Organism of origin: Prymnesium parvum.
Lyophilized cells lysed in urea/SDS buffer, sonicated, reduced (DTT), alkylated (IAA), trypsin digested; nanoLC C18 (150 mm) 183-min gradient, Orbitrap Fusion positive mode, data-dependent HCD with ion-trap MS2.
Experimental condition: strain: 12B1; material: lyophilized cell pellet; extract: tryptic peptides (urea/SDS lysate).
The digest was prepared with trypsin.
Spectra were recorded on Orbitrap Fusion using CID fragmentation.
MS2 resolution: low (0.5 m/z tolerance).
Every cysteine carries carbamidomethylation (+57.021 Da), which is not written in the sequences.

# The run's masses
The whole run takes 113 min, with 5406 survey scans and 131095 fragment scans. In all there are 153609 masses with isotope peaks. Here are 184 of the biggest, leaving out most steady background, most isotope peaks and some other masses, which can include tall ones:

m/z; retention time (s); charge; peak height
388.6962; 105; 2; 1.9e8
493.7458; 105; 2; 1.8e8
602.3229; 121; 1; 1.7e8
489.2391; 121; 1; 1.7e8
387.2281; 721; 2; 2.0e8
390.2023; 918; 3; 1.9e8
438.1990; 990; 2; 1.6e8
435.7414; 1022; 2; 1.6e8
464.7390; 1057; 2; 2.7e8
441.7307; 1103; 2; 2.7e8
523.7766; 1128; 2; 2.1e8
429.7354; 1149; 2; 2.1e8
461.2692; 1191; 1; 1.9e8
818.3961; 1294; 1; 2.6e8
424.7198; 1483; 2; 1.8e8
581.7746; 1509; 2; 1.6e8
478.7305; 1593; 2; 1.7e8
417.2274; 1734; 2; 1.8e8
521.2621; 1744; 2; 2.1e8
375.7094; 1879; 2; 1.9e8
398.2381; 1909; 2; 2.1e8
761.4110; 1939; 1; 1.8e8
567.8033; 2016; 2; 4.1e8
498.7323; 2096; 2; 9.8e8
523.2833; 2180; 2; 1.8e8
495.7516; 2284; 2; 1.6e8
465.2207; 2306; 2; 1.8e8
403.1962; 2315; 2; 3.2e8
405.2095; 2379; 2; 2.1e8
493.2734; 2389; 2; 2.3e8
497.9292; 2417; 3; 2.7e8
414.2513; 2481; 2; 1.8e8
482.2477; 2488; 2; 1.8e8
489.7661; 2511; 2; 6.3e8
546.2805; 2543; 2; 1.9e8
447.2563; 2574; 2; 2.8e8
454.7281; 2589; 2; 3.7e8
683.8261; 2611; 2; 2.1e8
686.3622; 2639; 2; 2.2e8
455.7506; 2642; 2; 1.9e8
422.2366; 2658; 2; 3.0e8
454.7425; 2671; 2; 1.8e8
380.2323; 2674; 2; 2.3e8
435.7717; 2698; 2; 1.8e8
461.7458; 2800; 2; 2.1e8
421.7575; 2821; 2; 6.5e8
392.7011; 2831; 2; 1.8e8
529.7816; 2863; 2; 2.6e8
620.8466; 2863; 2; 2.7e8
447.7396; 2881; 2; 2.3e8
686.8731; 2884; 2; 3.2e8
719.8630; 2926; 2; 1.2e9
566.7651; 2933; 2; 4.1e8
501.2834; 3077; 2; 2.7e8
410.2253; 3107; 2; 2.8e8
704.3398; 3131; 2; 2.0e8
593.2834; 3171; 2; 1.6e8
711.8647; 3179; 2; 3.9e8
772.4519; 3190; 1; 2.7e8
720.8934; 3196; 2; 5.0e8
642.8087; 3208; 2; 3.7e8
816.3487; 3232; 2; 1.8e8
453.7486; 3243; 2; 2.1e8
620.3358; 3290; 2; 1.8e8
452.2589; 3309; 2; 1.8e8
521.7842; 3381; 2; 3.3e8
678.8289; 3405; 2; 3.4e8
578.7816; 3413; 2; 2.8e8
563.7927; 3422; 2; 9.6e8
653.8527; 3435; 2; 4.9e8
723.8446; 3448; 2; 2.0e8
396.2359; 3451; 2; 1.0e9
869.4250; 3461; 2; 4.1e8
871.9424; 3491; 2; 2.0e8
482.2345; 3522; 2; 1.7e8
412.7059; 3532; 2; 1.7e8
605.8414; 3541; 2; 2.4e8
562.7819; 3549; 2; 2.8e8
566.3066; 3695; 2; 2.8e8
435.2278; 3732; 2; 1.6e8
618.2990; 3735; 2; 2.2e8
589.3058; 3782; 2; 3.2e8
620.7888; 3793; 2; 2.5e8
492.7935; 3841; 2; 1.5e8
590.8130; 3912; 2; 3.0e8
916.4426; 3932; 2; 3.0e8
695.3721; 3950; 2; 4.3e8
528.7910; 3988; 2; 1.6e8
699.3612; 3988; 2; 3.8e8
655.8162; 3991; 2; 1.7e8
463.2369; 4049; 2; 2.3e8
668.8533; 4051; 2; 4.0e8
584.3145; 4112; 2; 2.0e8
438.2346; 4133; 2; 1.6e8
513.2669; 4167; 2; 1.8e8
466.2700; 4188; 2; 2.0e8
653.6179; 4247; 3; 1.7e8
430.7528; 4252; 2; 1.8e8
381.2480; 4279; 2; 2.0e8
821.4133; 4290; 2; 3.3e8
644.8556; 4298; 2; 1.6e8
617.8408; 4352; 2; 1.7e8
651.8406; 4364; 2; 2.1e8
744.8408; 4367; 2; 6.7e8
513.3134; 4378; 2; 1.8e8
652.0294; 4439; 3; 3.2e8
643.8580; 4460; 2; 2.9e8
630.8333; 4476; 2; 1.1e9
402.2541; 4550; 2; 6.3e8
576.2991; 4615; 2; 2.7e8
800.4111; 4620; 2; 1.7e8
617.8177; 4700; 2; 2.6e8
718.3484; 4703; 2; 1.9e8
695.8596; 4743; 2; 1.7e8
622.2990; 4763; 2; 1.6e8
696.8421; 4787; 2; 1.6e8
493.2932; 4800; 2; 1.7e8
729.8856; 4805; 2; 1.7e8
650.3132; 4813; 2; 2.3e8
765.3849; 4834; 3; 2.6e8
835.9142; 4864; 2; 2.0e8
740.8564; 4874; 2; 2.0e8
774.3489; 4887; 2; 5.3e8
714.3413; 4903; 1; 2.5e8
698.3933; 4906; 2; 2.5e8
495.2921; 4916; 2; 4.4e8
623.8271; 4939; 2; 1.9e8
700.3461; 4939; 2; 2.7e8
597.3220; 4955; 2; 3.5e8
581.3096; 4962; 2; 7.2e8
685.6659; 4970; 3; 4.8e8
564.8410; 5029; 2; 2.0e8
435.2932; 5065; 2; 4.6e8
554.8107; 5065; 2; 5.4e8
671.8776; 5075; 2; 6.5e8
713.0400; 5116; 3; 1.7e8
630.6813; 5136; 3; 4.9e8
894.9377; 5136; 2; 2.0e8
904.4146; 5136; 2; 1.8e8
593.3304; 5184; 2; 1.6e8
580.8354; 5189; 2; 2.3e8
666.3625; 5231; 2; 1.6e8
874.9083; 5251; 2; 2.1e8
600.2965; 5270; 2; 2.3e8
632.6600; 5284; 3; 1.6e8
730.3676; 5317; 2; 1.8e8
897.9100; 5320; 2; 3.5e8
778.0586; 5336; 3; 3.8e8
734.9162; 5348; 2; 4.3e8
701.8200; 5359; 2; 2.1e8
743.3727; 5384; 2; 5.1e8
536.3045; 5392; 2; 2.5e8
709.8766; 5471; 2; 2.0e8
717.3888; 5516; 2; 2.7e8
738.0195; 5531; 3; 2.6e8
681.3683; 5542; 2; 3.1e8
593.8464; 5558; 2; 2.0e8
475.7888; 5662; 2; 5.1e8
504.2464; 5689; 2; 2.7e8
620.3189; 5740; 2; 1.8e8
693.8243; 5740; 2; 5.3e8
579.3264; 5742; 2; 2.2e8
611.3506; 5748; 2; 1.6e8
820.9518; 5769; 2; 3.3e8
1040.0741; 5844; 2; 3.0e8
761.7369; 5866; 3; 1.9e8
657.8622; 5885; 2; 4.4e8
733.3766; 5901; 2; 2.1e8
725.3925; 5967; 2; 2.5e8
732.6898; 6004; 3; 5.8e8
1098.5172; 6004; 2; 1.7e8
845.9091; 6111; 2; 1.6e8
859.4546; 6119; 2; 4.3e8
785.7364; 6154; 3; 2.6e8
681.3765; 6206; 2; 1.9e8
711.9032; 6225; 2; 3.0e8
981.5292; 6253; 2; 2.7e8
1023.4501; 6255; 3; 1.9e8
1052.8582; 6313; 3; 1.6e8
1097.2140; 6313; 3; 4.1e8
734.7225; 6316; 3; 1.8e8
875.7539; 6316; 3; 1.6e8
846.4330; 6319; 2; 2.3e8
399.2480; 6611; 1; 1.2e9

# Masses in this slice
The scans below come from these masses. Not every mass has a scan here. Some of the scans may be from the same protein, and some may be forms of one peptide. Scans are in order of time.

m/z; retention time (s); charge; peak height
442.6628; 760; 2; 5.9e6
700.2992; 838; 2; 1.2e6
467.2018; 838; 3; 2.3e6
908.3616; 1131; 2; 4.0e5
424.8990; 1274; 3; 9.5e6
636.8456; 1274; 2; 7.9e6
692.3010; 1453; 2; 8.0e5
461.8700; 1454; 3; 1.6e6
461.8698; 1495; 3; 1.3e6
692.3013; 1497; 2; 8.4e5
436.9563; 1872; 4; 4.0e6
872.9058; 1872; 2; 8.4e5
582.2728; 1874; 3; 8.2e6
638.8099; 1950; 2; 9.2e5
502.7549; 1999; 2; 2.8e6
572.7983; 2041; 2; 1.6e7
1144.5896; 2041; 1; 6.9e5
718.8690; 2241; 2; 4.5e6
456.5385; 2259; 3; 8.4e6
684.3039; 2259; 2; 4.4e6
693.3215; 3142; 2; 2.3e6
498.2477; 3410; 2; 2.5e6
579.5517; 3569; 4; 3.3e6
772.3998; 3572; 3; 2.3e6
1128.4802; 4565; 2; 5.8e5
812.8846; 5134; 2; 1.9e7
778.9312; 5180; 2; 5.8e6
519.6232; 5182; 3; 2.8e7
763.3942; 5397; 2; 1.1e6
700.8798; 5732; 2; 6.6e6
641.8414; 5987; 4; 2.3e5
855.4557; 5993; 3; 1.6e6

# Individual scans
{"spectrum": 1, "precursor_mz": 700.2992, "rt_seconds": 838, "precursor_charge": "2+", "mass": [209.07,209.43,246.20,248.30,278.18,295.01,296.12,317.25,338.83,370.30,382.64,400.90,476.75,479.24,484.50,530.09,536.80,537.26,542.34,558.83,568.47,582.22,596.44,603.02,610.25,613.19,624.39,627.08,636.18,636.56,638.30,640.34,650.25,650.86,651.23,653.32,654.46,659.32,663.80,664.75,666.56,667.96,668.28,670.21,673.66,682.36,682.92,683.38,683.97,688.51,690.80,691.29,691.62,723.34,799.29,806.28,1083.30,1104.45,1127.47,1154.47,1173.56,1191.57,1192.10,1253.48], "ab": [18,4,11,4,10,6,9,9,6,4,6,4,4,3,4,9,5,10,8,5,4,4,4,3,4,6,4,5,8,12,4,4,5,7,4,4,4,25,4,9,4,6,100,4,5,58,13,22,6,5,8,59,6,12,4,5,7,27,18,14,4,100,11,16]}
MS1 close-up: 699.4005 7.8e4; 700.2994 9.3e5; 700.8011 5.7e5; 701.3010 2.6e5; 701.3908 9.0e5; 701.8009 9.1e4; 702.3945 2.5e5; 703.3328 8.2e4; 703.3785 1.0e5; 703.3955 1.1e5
Ion assignments: b2 at 209.07, y2 at 246.20, b3-H2O at 278.18, b3 at 296.12, y3 at 317.25, b5 at 530.09, y5 at 537.26, y11 2+ at 596.44, b6-H2O at 659.32, y12 2+ at 664.75, p-H2O 2+ at 691.29, y7 at 723.34, b10 at 1083.30, y10 at 1104.45, b11 at 1154.47, y11-H2O at 1173.56, y11 at 1191.57, b12 at 1253.48
Call: AHSSM[Oxidation]M[Oxidation]GEGYAVK (confidence 0.99)
Protein: Phosphoglycerate kinase (AB1Y20_015805, A0AB34K1V0)

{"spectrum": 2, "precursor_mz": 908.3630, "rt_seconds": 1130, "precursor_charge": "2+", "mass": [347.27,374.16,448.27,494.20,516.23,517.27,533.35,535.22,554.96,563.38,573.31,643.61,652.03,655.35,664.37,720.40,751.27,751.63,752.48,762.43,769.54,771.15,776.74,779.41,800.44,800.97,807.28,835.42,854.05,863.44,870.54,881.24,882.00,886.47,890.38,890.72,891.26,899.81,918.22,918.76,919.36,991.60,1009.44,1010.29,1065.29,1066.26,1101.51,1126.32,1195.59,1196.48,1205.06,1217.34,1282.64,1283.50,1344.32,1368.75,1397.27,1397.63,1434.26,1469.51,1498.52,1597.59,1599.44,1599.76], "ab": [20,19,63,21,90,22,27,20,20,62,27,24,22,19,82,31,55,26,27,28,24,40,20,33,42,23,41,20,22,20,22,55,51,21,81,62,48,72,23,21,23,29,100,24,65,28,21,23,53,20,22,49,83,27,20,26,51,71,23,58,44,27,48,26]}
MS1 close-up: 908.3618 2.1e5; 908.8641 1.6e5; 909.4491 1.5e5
Ion assignments: y3 at 347.27, y4 at 448.27, b5-H2O at 516.23, b5-H2O isotope at 517.27, y5 at 563.38, y6 at 664.37, y7 at 751.27, y15 2+ at 800.44, b8 at 807.28, y8-NH3 at 863.44, b9-H2O at 918.22, y9 at 1009.44, y9 isotope at 1010.29, b10 at 1065.29, b10 isotope at 1066.26, y11 at 1195.59, y11 isotope at 1196.48, y12 at 1282.64, y12 isotope at 1283.50, y13 at 1397.63, b14 at 1469.51, y14 at 1498.52, y15 at 1599.44
Call: SETTDSGEEESTDTEAK (confidence 0.99)
Protein: Uncharacterized protein (AB1Y20_007912, A0AB34IWB0)

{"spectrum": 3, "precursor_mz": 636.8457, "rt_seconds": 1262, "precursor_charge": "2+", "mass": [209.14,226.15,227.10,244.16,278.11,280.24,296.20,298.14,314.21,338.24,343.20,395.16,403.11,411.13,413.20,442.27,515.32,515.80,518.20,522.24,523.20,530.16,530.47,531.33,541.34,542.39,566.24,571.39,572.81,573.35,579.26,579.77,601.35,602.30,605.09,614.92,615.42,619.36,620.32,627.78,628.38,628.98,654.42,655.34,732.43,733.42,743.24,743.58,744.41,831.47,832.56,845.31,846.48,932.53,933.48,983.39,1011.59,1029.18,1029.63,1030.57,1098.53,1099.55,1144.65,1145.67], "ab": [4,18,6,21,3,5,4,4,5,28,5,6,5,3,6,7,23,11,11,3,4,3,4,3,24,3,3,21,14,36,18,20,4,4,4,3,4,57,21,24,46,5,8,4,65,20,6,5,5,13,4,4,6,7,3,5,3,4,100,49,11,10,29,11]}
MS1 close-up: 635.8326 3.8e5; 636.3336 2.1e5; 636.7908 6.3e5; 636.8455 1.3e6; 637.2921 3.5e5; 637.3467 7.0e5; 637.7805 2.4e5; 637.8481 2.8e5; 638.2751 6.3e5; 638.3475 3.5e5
Ion assignments: b2-H2O at 226.15, b2 at 244.16, b4 at 442.27, y9 2+ at 515.32, y4 at 518.20, b5 at 541.34, b5 isotope at 542.39, y10 2+ at 572.81, y5-H2O at 601.35, y5-NH3 at 602.30, y5 at 619.36, y5 isotope at 620.32, p-H2O 2+ at 627.78, b6 at 654.42, b6 isotope at 655.34, y6 at 732.43, y6 isotope at 733.42, y7 at 831.47, y7 isotope at 832.56, y8 at 932.53, y8 isotope at 933.48, y9-H2O at 1011.59, y9 at 1029.63, y9 isotope at 1030.57, b10 at 1098.53, b10 isotope at 1099.55, y10 at 1144.65, y10 isotope at 1145.67
Call: KDPTVITNTQR (confidence 0.99)
Protein: Phosphoglycerate kinase (AB1Y20_015805, A0AB34K1V0)

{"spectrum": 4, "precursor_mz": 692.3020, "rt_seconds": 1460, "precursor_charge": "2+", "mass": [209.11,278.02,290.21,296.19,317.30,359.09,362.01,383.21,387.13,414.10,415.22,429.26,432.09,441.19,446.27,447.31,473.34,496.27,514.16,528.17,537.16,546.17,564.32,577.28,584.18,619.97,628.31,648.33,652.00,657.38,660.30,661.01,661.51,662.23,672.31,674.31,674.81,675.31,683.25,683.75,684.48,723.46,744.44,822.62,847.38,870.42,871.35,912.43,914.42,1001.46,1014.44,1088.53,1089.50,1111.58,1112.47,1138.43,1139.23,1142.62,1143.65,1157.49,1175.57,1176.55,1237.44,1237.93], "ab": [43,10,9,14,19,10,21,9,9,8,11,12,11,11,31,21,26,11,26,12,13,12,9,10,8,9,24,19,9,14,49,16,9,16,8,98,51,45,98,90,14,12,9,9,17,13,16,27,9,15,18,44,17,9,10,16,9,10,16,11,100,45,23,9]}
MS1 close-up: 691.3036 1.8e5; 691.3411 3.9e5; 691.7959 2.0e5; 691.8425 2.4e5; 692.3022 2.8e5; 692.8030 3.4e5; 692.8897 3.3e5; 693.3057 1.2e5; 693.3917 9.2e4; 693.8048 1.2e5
Relative to scan 1, the neutral mass is about 15.99 Da lighter. The peaks in common include that scan's b2, b3, y3 and y7. Moved by the same mass: scan 1's b5 to 514.16, b11 to 1138.43, b12 to 1237.44, y10 to 1088.53, y11 to 1175.57.
Ion assignments: b2 at 209.11, b3 at 296.19, y3 at 317.30, b4 at 383.21, b5-H2O at 496.27, b5 at 514.16, p-H2O 2+ at 683.25, y7 at 723.46, b8 at 847.38, y8 at 870.42, y9 at 1001.46, y10 at 1088.53, y10 isotope at 1089.50, b11 at 1138.43, b11 isotope at 1139.23, y11 at 1175.57, y11 isotope at 1176.55, b12 at 1237.44
Call: AHSSMM[Oxidation]GEGYAVK (confidence 0.99)
Protein: Phosphoglycerate kinase (AB1Y20_015805, A0AB34K1V0)

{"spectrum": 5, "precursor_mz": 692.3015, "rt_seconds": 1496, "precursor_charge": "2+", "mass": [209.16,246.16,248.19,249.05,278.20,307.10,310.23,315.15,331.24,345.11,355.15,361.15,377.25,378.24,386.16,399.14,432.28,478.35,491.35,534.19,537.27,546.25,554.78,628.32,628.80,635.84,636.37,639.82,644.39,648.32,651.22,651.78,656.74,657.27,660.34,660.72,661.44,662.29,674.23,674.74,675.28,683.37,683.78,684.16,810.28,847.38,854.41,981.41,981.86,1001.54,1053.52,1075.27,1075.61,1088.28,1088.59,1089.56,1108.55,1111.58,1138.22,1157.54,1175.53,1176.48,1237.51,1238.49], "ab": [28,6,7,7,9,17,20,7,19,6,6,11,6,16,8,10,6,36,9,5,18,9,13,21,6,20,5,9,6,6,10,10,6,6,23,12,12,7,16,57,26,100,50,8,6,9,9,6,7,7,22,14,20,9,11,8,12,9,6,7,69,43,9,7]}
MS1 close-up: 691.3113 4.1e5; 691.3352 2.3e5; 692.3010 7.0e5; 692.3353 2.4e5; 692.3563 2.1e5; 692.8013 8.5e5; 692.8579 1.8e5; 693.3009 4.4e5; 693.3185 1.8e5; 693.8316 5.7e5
The same precursor as scan 4. A modification may sit on another residue here, which would move the fragments between the two sites. The peaks in common include scan 4's b2, b8, b12, y9, y10 and y11.
Ion assignments: b2 at 209.16, y2 at 246.16, b3-H2O at 278.20, b6 2+ at 331.24, a4 at 355.15, y5 at 537.27, y6-H2O at 648.32, y12 2+ at 656.74, p-H2O 2+ at 683.37, b8 at 847.38, y8 at 854.41, y9 at 1001.54, y10 at 1088.59, y10 isotope at 1089.56, y11-H2O at 1157.54, y11 at 1175.53, y11 isotope at 1176.48, b12 at 1237.51, b12 isotope at 1238.49
Call: AHSSM[Oxidation]MGEGYAVK (confidence 0.85); AHSSMM[Oxidation]GEGYAVK (confidence 0.10)
These differ only in where the modification sits.
Protein: Phosphoglycerate kinase (AB1Y20_015805, A0AB34K1V0)

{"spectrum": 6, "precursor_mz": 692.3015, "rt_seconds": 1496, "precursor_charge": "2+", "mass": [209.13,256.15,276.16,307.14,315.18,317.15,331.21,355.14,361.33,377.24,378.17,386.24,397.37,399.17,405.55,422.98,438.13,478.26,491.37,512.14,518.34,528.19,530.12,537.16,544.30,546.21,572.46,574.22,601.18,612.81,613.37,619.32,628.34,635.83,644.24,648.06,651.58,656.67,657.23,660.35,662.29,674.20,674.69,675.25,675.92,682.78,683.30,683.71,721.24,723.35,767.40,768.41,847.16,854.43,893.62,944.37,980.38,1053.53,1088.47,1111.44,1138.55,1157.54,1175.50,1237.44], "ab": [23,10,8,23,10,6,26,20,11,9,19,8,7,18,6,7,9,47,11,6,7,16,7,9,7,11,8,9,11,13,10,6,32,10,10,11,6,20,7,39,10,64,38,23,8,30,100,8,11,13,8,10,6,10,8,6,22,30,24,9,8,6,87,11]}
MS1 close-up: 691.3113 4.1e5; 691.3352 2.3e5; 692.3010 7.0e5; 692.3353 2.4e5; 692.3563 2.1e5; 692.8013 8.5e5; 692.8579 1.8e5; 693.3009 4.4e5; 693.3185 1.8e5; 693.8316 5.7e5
Same precursor as scan 5 and at about the same time. Shared peaks include scan 5's b2, b6 2+, b8, b12, y5, y8, y10 and y11.
Ion assignments: b2 at 209.13, y3 at 317.15, b6 2+ at 331.21, a4 at 355.14, b5-H2O at 512.14, b5 at 530.12, y5 at 537.16, b12 2+ at 619.32, p-H2O 2+ at 683.30, y7 at 723.35, b8 at 847.16, y8 at 854.43, y10 at 1088.47, b11 at 1138.55, y11-H2O at 1157.54, y11 at 1175.50, b12 at 1237.44
Call: AHSSM[Oxidation]MGEGYAVK (confidence 0.98)
Protein: Phosphoglycerate kinase (AB1Y20_015805, A0AB34K1V0)

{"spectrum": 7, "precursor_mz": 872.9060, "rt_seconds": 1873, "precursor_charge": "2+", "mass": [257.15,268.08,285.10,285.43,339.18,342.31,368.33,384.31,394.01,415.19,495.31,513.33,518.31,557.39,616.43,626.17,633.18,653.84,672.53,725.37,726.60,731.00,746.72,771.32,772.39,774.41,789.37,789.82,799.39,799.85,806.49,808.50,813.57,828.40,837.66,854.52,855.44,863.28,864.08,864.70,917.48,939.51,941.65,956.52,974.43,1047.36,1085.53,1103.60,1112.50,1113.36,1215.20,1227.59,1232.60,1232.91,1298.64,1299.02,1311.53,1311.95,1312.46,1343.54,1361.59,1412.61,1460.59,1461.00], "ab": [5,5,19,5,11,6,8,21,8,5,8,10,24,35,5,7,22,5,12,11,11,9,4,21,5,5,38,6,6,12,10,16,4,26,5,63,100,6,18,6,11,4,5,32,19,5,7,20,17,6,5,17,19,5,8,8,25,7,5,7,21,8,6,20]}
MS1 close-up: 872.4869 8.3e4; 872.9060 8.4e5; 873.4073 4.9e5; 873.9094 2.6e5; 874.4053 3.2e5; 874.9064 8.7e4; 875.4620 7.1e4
Ion assignments: a2 at 257.15, b2 at 285.10, b3 at 384.31, b4-H2O at 495.31, b4 at 513.33, y5 at 518.31, y6-NH3 at 616.43, y6 at 633.18, y13-H2O 2+ at 672.53, y14 2+ at 731.00, b6 at 771.32, y8 at 789.37, y15 2+ at 799.39, b7 at 828.40, p-H2O 2+ at 864.08, y9 at 917.48, b8-NH3 at 939.51, b8 at 956.52, y10 at 974.43, y11-H2O at 1085.53, y11 at 1103.60, b10 at 1112.50, b10 isotope at 1113.36, b11 at 1227.59, y12 at 1232.60, b12 at 1298.64, y13-H2O at 1343.54, y13 at 1361.59, b13 at 1412.61, y14 at 1460.59
Call: FHVEEEGKGVDANGEK (confidence 0.99)
Protein: Phosphoglycerate kinase (AB1Y20_015805, A0AB34K1V0)

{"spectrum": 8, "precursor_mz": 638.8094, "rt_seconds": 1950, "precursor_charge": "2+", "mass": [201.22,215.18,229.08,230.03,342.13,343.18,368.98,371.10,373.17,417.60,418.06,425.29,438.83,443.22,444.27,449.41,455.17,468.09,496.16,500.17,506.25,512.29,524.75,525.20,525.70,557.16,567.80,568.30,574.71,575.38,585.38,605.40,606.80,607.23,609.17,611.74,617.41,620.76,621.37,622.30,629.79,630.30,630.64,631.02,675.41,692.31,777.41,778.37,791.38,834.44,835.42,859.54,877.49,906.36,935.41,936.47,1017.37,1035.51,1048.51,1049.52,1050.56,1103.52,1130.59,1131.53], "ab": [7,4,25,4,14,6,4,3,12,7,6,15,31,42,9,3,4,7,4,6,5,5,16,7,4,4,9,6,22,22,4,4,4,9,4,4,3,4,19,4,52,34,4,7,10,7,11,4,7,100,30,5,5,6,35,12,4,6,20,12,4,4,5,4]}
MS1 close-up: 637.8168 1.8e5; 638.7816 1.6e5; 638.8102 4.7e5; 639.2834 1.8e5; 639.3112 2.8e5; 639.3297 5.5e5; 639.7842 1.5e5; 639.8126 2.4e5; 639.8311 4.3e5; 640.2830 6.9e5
Ion assignments: a2 at 201.22, b2 at 229.08, b3 at 342.13, b4-H2O at 425.29, b4 at 443.22, b4 isotope at 444.27, a5 at 512.29, y10 2+ at 524.75, y6 at 609.17, p-H2O 2+ at 629.79, y8 at 834.44, y8 isotope at 835.42, y9 at 935.41, y9 isotope at 936.47, y10 at 1048.51, y10 isotope at 1049.52, b11 at 1130.59, b11 isotope at 1131.53
Call: VELTPQCGGTSK (confidence 0.99)
Protein: Large ribosomal subunit protein uL6 alpha-beta domain-containing protein (AB1Y20_015995, A0AB34JYA5)

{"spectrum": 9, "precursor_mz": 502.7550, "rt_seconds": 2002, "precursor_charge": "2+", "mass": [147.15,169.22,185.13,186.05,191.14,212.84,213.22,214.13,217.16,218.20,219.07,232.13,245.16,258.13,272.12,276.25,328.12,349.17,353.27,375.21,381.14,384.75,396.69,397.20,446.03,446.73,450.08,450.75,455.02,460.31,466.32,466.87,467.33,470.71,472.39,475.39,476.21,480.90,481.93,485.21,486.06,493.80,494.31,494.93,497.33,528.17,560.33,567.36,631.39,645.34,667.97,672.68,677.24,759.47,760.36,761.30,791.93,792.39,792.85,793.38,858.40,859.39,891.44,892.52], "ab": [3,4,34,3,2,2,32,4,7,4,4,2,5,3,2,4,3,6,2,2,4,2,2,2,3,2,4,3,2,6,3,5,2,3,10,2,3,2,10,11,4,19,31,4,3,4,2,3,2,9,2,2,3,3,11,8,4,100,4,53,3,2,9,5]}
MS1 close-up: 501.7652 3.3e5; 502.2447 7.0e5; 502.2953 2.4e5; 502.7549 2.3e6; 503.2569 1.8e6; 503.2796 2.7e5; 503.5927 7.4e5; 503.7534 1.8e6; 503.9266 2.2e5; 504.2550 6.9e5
Ion assignments: y1 at 147.15, a2 at 185.13, b2 at 213.22, y2 at 218.20, b3 at 328.12, y3 at 349.17, p-H2O 2+ at 493.80, y7 at 792.39, b8 at 858.40, y8 at 891.44, y8 isotope at 892.52
Call: IVDNDVMAK (confidence 0.99)
Protein: Uncharacterized protein (AB1Y20_022964, A0AB34JF98)

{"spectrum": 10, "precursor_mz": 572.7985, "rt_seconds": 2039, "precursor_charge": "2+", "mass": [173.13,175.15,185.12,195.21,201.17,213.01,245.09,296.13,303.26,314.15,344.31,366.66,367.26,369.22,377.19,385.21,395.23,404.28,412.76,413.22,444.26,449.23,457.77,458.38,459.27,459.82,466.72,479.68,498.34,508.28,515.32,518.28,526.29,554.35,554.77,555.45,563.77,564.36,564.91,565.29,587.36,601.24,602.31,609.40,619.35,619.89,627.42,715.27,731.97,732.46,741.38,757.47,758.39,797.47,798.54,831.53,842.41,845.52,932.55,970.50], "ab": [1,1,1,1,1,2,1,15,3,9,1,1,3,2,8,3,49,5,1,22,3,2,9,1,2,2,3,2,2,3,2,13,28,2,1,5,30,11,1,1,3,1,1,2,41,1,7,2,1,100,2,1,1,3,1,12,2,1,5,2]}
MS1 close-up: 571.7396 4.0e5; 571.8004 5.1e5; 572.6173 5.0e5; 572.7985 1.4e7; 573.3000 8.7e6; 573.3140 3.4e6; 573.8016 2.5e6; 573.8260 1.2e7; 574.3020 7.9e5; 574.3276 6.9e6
Against scan 3, this peptide measures about 128.09 Da lighter. Recurring here: that scan's y4, y5, y6, y7, y8 and y9 2+. Moved by the same mass: that scan's b4 to 314.15 (b3 here), b5 to 413.22 (b4 here), b6 to 526.29 (b5 here).
Ion assignments: b3-H2O at 296.13, y2 at 303.26, b3 at 314.15, a4 at 385.21, b4-H2O at 395.23, y3 at 404.28, b4 at 413.22, y8-H2O 2+ at 457.77, y8 2+ at 466.72, a5 at 498.34, b5-H2O at 508.28, y9 2+ at 515.32, y4 at 518.28, b5 at 526.29, p-H2O 2+ at 563.77, y5 at 619.35, b6 at 627.42, y6 at 732.46, y7 at 831.53, y8 at 932.55
Call: DPTVITNTQR (confidence 0.99)
Protein: Phosphoglycerate kinase (AB1Y20_015805, A0AB34K1V0)

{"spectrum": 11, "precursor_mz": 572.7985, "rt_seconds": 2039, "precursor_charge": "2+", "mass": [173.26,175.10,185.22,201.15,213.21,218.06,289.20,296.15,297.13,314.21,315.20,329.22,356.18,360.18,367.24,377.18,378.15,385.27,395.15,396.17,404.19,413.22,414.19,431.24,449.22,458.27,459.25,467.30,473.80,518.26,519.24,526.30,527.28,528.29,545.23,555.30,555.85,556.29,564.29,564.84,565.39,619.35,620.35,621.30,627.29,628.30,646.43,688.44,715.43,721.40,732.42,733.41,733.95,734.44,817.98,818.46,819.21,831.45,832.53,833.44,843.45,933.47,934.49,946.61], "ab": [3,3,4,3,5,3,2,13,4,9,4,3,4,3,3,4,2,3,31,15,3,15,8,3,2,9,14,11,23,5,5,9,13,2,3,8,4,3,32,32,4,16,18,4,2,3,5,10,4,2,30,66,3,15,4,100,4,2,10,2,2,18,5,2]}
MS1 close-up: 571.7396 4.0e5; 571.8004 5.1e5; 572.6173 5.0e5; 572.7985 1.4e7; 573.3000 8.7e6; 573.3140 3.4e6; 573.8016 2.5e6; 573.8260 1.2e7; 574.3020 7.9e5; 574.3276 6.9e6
Same precursor as scan 10 and at about the same time. Recurring here: scan 10's b4, b5, b6, y3, y4, y5, y6 and y7.
Ion assignments: y1 at 175.10, b2 at 213.21, b3-H2O at 296.15, b3 at 314.21, a4 at 385.27, b4-H2O at 395.15, y3 at 404.19, b4 at 413.22, y4 at 518.26, b5 at 526.30, p-H2O 2+ at 564.29, y5 at 619.35, b6 at 627.29, y6-NH3 at 715.43, y6 at 732.42, y7 at 831.45
Call: DPTVITNTQR (confidence 0.99)
Protein: Phosphoglycerate kinase (AB1Y20_015805, A0AB34K1V0)

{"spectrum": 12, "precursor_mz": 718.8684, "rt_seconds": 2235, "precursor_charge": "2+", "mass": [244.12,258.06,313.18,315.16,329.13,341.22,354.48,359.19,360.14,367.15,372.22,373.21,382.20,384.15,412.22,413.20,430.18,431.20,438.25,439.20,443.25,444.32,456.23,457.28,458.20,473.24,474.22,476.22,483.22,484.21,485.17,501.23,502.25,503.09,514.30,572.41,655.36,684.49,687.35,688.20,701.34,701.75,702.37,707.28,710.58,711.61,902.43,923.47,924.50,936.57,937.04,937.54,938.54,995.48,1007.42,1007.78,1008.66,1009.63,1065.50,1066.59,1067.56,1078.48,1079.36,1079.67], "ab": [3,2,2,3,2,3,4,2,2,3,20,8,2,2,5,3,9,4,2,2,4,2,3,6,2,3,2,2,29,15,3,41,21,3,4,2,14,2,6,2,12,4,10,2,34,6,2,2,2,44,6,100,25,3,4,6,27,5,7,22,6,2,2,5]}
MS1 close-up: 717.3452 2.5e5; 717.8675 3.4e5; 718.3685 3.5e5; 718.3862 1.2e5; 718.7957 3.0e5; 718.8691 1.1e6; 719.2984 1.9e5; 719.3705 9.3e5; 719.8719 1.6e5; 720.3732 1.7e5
Ion assignments: b4-H2O at 341.22, b4 at 359.19, y4 at 372.22, b5-H2O at 412.22, b5 at 430.18, y5 at 443.25, a6 at 473.24, b6-H2O at 483.22, b6 at 501.23, y6 at 514.30, b10 at 923.47, y10 at 936.57, b12 at 1065.50
Call: AGETAAPEPVAAPAGK (confidence 0.99)
Protein: Large ribosomal subunit protein uL6 alpha-beta domain-containing protein (AB1Y20_015995, A0AB34JYA5)

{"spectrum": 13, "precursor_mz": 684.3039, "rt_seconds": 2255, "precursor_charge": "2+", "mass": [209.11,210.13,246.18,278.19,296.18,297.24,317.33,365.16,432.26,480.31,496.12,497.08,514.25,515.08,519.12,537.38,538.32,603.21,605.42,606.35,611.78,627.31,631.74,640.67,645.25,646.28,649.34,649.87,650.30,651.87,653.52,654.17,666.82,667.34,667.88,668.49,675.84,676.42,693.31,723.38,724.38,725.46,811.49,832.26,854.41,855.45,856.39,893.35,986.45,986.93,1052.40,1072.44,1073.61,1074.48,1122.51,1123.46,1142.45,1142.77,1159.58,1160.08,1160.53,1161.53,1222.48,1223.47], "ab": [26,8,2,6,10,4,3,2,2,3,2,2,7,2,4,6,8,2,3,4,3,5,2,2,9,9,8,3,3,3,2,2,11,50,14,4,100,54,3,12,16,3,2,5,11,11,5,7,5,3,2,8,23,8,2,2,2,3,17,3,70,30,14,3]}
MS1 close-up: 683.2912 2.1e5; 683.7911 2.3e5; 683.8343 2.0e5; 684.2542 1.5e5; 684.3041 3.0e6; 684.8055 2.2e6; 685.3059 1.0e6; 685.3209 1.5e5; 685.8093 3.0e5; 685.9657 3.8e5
Compared with scan 5, the neutral mass is about 16.00 Da lighter. Recurring here: scan 5's b2, y2, y5 and y8. Moved by the same mass: scan 5's y10 to 1072.44, y11 to 1159.58.
Ion assignments: b2 at 209.11, y2 at 246.18, b3-H2O at 278.19, b3 at 296.18, y3 at 317.33, b4-H2O at 365.16, y4 at 480.31, b5-H2O at 496.12, b5 at 514.25, b5 isotope at 515.08, y5 at 537.38, b6-H2O at 627.31, b6 at 645.25, y7 at 723.38, y8 at 854.41, y10 at 1072.44, b11 at 1122.51, y11-NH3 at 1142.45, y11 at 1159.58
Call: AHSSMMGEGYAVK (confidence 0.99)
Protein: Phosphoglycerate kinase (AB1Y20_015805, A0AB34K1V0)

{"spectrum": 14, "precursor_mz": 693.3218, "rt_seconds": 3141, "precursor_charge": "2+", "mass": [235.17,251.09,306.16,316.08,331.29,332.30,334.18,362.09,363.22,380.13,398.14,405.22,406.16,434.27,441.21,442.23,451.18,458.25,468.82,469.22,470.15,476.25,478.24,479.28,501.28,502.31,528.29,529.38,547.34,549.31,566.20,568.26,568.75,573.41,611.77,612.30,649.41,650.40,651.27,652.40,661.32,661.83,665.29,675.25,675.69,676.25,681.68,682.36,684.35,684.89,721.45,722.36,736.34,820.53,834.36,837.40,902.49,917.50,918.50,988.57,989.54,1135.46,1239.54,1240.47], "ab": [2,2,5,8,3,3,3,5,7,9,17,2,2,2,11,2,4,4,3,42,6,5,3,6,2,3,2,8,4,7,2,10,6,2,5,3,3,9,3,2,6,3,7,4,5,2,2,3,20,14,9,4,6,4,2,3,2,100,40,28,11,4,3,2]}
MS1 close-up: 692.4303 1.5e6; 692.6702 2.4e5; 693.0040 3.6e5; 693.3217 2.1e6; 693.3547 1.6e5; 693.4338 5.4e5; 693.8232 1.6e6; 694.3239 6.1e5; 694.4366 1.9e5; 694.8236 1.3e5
Ion assignments: b2 at 251.09, b3-H2O at 380.13, b3 at 398.14, a4 at 441.21, b4-H2O at 451.18, b4 at 469.22, b4 isotope at 470.15, y4 at 549.31, b5 at 566.20, y10 2+ at 568.26, y5 at 650.40, y5 isotope at 651.27, b6 at 665.29, p-H2O 2+ at 684.35, y6 at 721.45, y6 isotope at 722.36, b7 at 736.34, y7 at 820.53, b8 at 837.40, y8 at 917.50, y8 isotope at 918.50, y9 at 988.57, y9 isotope at 989.54, b11 at 1239.54, b11 isotope at 1240.47
Call: YSM[Oxidation]APVATCLEK (confidence 0.99)
Protein: Phosphoglycerate kinase (AB1Y20_015805, A0AB34K1V0)

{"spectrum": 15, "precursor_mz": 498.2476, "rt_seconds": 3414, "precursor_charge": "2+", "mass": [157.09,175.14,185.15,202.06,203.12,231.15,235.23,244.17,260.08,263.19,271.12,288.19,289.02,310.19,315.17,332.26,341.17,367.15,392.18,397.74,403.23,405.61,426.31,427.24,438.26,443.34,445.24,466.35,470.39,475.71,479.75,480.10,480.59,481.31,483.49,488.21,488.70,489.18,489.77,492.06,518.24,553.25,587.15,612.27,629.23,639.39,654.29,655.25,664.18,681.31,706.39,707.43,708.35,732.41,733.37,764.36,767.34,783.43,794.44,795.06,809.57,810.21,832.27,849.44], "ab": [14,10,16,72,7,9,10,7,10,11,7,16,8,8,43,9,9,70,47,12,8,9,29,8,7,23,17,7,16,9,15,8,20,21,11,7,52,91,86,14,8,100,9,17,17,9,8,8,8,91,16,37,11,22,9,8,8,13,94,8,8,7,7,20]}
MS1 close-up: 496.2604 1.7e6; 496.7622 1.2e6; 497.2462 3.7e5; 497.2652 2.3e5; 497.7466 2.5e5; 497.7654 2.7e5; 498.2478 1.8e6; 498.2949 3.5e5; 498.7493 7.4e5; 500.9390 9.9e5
Ion assignments: b2 at 202.06, y2 at 310.19, b3 at 315.17, y5 2+ at 341.17, y3 at 367.15, y6 2+ at 397.74, b4 at 443.34, p-H2O 2+ at 489.18, y4 at 553.25, b5-NH3 at 612.27, b5 at 629.23, y5 at 681.31, y6 at 794.44, b7-NH3 at 832.27, b7 at 849.44
Call: SNLQWGYK (confidence 0.99)
Protein: Uncharacterized protein (AB1Y20_022964, A0AB34JF98)

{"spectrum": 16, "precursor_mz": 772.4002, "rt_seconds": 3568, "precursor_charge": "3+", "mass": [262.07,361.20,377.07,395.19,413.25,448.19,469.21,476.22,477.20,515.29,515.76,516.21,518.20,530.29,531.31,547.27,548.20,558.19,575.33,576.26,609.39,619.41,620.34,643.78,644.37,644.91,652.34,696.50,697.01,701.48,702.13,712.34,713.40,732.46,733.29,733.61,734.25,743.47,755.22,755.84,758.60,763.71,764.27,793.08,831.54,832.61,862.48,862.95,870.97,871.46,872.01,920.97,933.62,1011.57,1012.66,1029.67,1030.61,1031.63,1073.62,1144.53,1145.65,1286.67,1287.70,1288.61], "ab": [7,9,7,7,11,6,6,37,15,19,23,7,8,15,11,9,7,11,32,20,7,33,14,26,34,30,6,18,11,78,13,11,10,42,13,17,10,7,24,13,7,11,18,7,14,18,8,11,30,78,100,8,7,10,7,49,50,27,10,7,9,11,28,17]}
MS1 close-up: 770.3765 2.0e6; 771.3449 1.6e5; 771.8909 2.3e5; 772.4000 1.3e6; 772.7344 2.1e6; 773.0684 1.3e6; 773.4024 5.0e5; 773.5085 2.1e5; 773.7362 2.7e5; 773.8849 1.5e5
Relative to scan 3, the neutral mass is about 1042.50 Da heavier. The peaks in common include that scan's y4, y5, y6, y7, y9, y9 2+ and y10. Moved by the same mass: scan 3's b2 to 1286.67 (b11 here).
Ion assignments: a4 at 448.19, b4 at 476.22, b4 isotope at 477.20, y9 2+ at 515.29, y4 at 518.20, b5 at 575.33, y5 at 619.41, y5 isotope at 620.34, b11 2+ at 643.78, y17 3+ at 652.34, y6 at 732.46, y6 isotope at 733.29, y13 2+ at 758.60, y7 at 831.54, y15 2+ at 871.46, y16 2+ at 920.97, y9-H2O at 1011.57, y9 at 1029.67, y10 at 1144.53, b11 at 1286.67
Call: VDFNVPQDKKDPTVITNTQR (confidence 0.90)
Protein: Phosphoglycerate kinase (AB1Y20_015805, A0AB34K1V0)

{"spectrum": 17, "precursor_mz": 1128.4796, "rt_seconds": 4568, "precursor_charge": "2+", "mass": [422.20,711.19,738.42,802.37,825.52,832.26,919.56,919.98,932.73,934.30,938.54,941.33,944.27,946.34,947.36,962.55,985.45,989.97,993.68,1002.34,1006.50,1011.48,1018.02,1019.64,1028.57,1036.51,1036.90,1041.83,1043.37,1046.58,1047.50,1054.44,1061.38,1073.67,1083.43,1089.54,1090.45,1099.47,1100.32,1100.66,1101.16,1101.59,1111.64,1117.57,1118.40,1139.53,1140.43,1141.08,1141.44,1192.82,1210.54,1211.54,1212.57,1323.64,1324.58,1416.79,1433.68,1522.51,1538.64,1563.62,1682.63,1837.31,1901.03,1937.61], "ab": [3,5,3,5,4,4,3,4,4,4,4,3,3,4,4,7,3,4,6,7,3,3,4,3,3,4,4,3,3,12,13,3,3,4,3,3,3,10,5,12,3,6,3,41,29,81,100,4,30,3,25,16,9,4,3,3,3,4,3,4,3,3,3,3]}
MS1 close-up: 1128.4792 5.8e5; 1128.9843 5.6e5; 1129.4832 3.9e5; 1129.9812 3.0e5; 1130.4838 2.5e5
Ion assignments: y4 at 422.20, y7 at 825.52, y8 at 985.45, b10-H2O at 1028.57, b10 at 1046.58, a11 at 1089.54, b11-H2O at 1099.47, b11-H2O isotope at 1100.32, b11-NH3 at 1100.66, b11 at 1117.57, b11 isotope at 1118.40, y10 at 1139.53, y11 at 1210.54, y11 isotope at 1211.54, y12 at 1323.64, y12 isotope at 1324.58, y13-H2O at 1433.68, y14 at 1538.64
Call: AVGVCACSQLAPGCGWCSSTK (confidence 0.90)
Protein: Sulfite exporter TauE/SafE (AB1Y20_001462, A0AB34KC38)

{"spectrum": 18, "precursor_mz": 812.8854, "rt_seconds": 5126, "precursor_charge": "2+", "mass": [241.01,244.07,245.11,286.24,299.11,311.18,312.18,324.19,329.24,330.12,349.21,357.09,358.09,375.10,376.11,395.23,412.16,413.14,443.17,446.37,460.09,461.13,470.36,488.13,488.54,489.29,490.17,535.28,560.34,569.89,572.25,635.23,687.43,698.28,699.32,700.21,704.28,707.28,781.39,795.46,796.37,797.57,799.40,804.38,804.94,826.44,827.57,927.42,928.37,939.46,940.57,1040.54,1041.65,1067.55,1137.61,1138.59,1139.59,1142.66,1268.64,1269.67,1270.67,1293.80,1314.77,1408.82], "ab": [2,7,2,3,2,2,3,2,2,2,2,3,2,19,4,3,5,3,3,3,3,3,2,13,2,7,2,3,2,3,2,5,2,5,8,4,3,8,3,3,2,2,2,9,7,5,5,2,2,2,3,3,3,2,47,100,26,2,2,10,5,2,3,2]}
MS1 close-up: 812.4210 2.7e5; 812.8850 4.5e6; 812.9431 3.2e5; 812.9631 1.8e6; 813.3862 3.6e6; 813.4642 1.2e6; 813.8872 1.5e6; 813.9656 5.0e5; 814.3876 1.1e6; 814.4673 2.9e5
Ion assignments: y2-H2O at 244.07, b3 at 286.24, y3 at 375.10, y3 isotope at 376.11, b5 at 488.13, y4 at 535.28, y9-H2O 2+ at 560.34, y5 at 698.28, y12 2+ at 699.32, b8-H2O at 781.39, b8 at 799.40, y6 at 826.44, y8 at 1040.54, y9 at 1137.61, y10 at 1268.64
Call: IDGAMPTIQYCLDK (confidence 0.99)
Protein: Phosphoglycerate kinase (AB1Y20_015805, A0AB34K1V0)

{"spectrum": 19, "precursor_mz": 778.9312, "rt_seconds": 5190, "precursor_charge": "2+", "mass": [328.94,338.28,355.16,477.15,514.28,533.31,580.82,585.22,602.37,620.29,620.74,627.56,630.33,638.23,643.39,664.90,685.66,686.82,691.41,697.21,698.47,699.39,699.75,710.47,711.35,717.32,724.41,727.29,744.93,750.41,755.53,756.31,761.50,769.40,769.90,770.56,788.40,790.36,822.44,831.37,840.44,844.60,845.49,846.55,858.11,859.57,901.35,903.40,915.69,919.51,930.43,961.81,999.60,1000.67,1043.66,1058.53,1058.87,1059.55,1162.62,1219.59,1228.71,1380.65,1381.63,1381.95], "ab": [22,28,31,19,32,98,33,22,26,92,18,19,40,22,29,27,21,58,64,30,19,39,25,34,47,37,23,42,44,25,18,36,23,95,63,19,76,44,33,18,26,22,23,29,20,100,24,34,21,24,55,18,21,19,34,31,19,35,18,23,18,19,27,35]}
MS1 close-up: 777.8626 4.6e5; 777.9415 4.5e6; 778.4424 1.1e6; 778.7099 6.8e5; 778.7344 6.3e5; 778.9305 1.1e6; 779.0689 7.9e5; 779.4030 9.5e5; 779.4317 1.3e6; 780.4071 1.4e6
Ion assignments: b5 at 514.28, y5 at 602.37, b6 at 627.56, y12 2+ at 630.33, y13 2+ at 686.82, b7 at 698.47, y6 at 717.32, b8 at 769.40, p-H2O 2+ at 769.90, y7 at 788.40, b9-H2O at 822.44, b9 at 840.44, y8 at 859.57, y9 at 930.43, y10 at 1043.66
Call: LAITDLAAADIEGKR (confidence 0.99)
Protein: Phosphoglycerate kinase (AB1Y20_015805, A0AB34K1V0)

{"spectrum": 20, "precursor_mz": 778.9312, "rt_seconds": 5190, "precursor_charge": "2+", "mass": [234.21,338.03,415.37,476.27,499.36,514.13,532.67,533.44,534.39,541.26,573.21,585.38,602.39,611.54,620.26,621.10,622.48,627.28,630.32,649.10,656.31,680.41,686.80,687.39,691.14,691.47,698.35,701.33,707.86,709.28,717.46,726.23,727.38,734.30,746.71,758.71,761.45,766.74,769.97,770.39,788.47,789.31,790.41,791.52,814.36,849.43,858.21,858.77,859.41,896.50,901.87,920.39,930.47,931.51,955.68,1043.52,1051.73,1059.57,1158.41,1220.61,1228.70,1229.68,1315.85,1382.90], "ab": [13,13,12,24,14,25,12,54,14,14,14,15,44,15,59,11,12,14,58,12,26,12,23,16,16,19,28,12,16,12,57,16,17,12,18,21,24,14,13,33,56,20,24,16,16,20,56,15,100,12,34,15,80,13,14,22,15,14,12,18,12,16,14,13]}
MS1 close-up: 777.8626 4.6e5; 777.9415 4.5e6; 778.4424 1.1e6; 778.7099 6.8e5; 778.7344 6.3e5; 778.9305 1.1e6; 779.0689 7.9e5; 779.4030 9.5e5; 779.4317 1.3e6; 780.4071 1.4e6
The same precursor as scan 19 and at about the same time. Recurring here: scan 19's y5, y6, y7, y8, y9, y10, y12 2+ and y13 2+.
Ion assignments: b5 at 514.13, y5 at 602.39, b6 at 627.28, y12 2+ at 630.32, b7-H2O at 680.41, y13 2+ at 686.80, b7 at 698.35, y6 at 717.46, p-H2O 2+ at 769.97, y7 at 788.47, y7 isotope at 789.31, y8 at 859.41, y9 at 930.47, y9 isotope at 931.51, y10 at 1043.52
Call: LAITDLAAADIEGKR (confidence 0.99)
Protein: Phosphoglycerate kinase (AB1Y20_015805, A0AB34K1V0)

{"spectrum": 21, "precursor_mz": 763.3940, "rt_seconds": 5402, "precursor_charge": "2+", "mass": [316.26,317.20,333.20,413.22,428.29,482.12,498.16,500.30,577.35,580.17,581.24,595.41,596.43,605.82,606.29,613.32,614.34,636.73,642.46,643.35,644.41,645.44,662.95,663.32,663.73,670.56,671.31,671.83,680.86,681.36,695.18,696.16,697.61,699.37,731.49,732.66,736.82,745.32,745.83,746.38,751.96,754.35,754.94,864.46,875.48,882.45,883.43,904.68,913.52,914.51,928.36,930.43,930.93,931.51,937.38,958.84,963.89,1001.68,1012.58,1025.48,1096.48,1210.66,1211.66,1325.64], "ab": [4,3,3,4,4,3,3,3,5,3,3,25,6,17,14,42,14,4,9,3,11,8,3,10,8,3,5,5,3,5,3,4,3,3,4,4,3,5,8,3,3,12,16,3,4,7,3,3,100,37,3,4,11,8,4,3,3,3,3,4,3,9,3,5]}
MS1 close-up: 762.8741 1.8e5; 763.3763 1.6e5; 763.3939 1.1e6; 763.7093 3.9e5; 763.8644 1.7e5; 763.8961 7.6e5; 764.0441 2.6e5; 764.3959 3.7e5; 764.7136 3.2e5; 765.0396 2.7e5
Ion assignments: y2 at 333.20, b4 at 413.22, b5 at 500.30, b6-H2O at 595.41, b6-H2O isotope at 596.43, y11 2+ at 605.82, b6 at 613.32, b6 isotope at 614.34, y5 at 644.41, y12 2+ at 663.32, p-H2O 2+ at 754.35, b9-H2O at 864.46, b9 at 882.45, b9 isotope at 883.43, y8 at 913.52, y8 isotope at 914.51, y10-NH3 at 1096.48, y11 at 1210.66, y11 isotope at 1211.66, y12 at 1325.64
Call: SIDPSIPTAPVDWK (confidence 0.99)
Protein: Guanylate cyclase domain-containing protein (AB1Y20_011491, A0AB34IIE1)

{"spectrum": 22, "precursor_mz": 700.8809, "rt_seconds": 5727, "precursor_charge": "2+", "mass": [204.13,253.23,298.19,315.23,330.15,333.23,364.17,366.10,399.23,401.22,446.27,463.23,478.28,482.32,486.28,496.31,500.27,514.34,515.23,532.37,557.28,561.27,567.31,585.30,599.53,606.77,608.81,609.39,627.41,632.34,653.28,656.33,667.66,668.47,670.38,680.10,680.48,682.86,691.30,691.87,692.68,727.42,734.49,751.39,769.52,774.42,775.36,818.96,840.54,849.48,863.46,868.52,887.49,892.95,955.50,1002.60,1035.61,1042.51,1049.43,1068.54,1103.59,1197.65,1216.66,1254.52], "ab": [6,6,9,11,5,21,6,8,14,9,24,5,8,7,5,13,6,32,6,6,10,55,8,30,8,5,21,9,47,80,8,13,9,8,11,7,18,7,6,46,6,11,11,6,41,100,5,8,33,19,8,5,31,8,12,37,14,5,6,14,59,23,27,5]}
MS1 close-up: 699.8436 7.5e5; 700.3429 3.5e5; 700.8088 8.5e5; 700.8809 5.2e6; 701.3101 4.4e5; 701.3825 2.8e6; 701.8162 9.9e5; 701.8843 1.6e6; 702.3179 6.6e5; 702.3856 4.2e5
Relative to scan 19, the neutral mass is about 156.10 Da lighter. Shared peaks include scan 19's b5, b6, b8 and b9. Moved by the same mass: scan 19's y5 to 446.27 (y4 here), y6 to 561.27 (y5 here), y7 to 632.34 (y6 here), y9 to 774.42 (y8 here), y10 to 887.49 (y9 here).
Ion assignments: y2 at 204.13, b3 at 298.19, y3-H2O at 315.23, y3 at 333.23, b4 at 399.23, y4 at 446.27, a5 at 486.28, b5-H2O at 496.31, b5 at 514.34, b5 isotope at 515.23, y5 at 561.27, y12 2+ at 608.81, b6-H2O at 609.39, b6 at 627.41, y6 at 632.34, b7-H2O at 680.48, p-H2O 2+ at 691.87, b8-H2O at 751.39, b8 at 769.52, y8 at 774.42, y8 isotope at 775.36, b9 at 840.54, y9 at 887.49, b10 at 955.50, y10 at 1002.60, b11 at 1068.54, y11 at 1103.59, b12 at 1197.65, y12 at 1216.66
Call: LAITDLAAADIEGK (confidence 0.99)
Protein: Phosphoglycerate kinase (AB1Y20_015805, A0AB34K1V0)

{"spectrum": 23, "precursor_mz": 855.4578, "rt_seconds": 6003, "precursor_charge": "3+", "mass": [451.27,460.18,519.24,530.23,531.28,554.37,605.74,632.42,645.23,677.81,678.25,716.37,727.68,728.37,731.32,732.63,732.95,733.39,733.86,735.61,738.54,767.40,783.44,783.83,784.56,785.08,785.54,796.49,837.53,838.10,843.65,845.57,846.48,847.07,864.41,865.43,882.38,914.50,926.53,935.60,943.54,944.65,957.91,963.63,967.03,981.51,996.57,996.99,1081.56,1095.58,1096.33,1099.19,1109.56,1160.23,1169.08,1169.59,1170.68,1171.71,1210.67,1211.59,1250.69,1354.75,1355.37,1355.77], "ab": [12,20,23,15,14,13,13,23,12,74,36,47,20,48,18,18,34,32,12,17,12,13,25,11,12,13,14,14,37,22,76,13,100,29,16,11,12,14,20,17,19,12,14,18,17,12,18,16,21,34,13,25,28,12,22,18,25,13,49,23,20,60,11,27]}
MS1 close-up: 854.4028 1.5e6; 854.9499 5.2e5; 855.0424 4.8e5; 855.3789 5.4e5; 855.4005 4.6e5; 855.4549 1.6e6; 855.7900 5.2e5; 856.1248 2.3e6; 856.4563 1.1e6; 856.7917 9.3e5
Ion assignments: y5 at 519.24, y6 at 632.42, y13 2+ at 677.81, y14 2+ at 728.37, a7 at 767.40, b8-H2O at 864.41, b8 at 882.38, b18 2+ at 967.03, b9 at 981.51, a10 at 1081.56, y21 2+ or b21 2+ at 1095.58, b10 at 1109.56, y22 2+ at 1169.08, y11 at 1170.68, y11 isotope at 1171.71, b11 at 1210.67, b11 isotope at 1211.59, y13 at 1354.75
Call: VQFPSHVSVQTPSPTQIVLSGIDK (confidence 0.90)
Protein: Large ribosomal subunit protein uL6 alpha-beta domain-containing protein (AB1Y20_015995, A0AB34JYA5)

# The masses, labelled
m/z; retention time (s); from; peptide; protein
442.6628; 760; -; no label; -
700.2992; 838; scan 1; AHSSM[Oxidation]M[Oxidation]GEGYAVK; Phosphoglycerate kinase (A0AB34K1V0)
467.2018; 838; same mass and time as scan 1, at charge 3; AHSSM[Oxidation]M[Oxidation]GEGYAVK; Phosphoglycerate kinase (A0AB34K1V0)
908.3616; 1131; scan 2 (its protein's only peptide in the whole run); SETTDSGEEESTDTEAK; Uncharacterized protein (A0AB34IWB0) (rests on one peptide)
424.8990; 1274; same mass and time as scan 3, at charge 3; KDPTVITNTQR; Phosphoglycerate kinase (A0AB34K1V0)
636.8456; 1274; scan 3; KDPTVITNTQR; Phosphoglycerate kinase (A0AB34K1V0)
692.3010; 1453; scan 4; AHSSMM[Oxidation]GEGYAVK; Phosphoglycerate kinase (A0AB34K1V0)
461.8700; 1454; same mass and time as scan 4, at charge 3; AHSSMM[Oxidation]GEGYAVK; Phosphoglycerate kinase (A0AB34K1V0)
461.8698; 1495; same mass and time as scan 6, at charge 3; AHSSM[Oxidation]MGEGYAVK; Phosphoglycerate kinase (A0AB34K1V0)
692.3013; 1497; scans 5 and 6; AHSSM[Oxidation]MGEGYAVK; Phosphoglycerate kinase (A0AB34K1V0)
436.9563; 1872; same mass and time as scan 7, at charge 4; FHVEEEGKGVDANGEK; Phosphoglycerate kinase (A0AB34K1V0)
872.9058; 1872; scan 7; FHVEEEGKGVDANGEK; Phosphoglycerate kinase (A0AB34K1V0)
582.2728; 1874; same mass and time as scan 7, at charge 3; FHVEEEGKGVDANGEK; Phosphoglycerate kinase (A0AB34K1V0)
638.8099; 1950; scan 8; VELTPQCGGTSK; Large ribosomal subunit protein uL6 alpha-beta domain-containing protein (A0AB34JYA5)
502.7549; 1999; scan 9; IVDNDVMAK; Uncharacterized protein (A0AB34JF98)
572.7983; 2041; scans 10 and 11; DPTVITNTQR; Phosphoglycerate kinase (A0AB34K1V0)
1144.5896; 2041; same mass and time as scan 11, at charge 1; DPTVITNTQR; Phosphoglycerate kinase (A0AB34K1V0)
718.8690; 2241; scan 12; AGETAAPEPVAAPAGK; Large ribosomal subunit protein uL6 alpha-beta domain-containing protein (A0AB34JYA5)
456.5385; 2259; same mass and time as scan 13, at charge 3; AHSSMMGEGYAVK; Phosphoglycerate kinase (A0AB34K1V0)
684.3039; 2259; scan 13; AHSSMMGEGYAVK; Phosphoglycerate kinase (A0AB34K1V0)
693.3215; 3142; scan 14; YSM[Oxidation]APVATCLEK; Phosphoglycerate kinase (A0AB34K1V0)
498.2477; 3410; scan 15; SNLQWGYK; Uncharacterized protein (A0AB34JF98)
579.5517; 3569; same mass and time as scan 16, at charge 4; VDFNVPQDKKDPTVITNTQR; Phosphoglycerate kinase (A0AB34K1V0)
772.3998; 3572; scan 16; VDFNVPQDKKDPTVITNTQR; Phosphoglycerate kinase (A0AB34K1V0)
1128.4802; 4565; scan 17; AVGVCACSQLAPGCGWCSSTK; Sulfite exporter TauE/SafE (A0AB34KC38)
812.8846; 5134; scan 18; IDGAMPTIQYCLDK; Phosphoglycerate kinase (A0AB34K1V0)
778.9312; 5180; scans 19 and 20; LAITDLAAADIEGKR; Phosphoglycerate kinase (A0AB34K1V0)
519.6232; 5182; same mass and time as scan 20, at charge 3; LAITDLAAADIEGKR; Phosphoglycerate kinase (A0AB34K1V0)
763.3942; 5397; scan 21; SIDPSIPTAPVDWK; Guanylate cyclase domain-containing protein (A0AB34IIE1)
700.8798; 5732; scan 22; LAITDLAAADIEGK; Phosphoglycerate kinase (A0AB34K1V0)
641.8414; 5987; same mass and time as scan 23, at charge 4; VQFPSHVSVQTPSPTQIVLSGIDK; Large ribosomal subunit protein uL6 alpha-beta domain-containing protein (A0AB34JYA5)
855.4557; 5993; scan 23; VQFPSHVSVQTPSPTQIVLSGIDK; Large ribosomal subunit protein uL6 alpha-beta domain-containing protein (A0AB34JYA5)

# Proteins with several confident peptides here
- Scans 1, 3, 4, 5, 6, 7, 10, 11, 13, 14, 16, 18, 19, 20 and 22: 9 peptides of Phosphoglycerate kinase (AB1Y20_015805, A0AB34K1V0). These scans cover residues 4-18, 23-56, 78-89, 126-141 and 174-186 of its 419 residues.
- Scans 8, 12 and 23: 3 peptides of Large ribosomal subunit protein uL6 alpha-beta domain-containing protein (AB1Y20_015995, A0AB34JYA5). These scans cover residues 145-156, 198-213 and 271-294 of its 333 residues.
- Scans 9 and 15: 2 peptides of Uncharacterized protein (AB1Y20_022964, A0AB34JF98). These scans cover residues 149-165 of its 198 residues.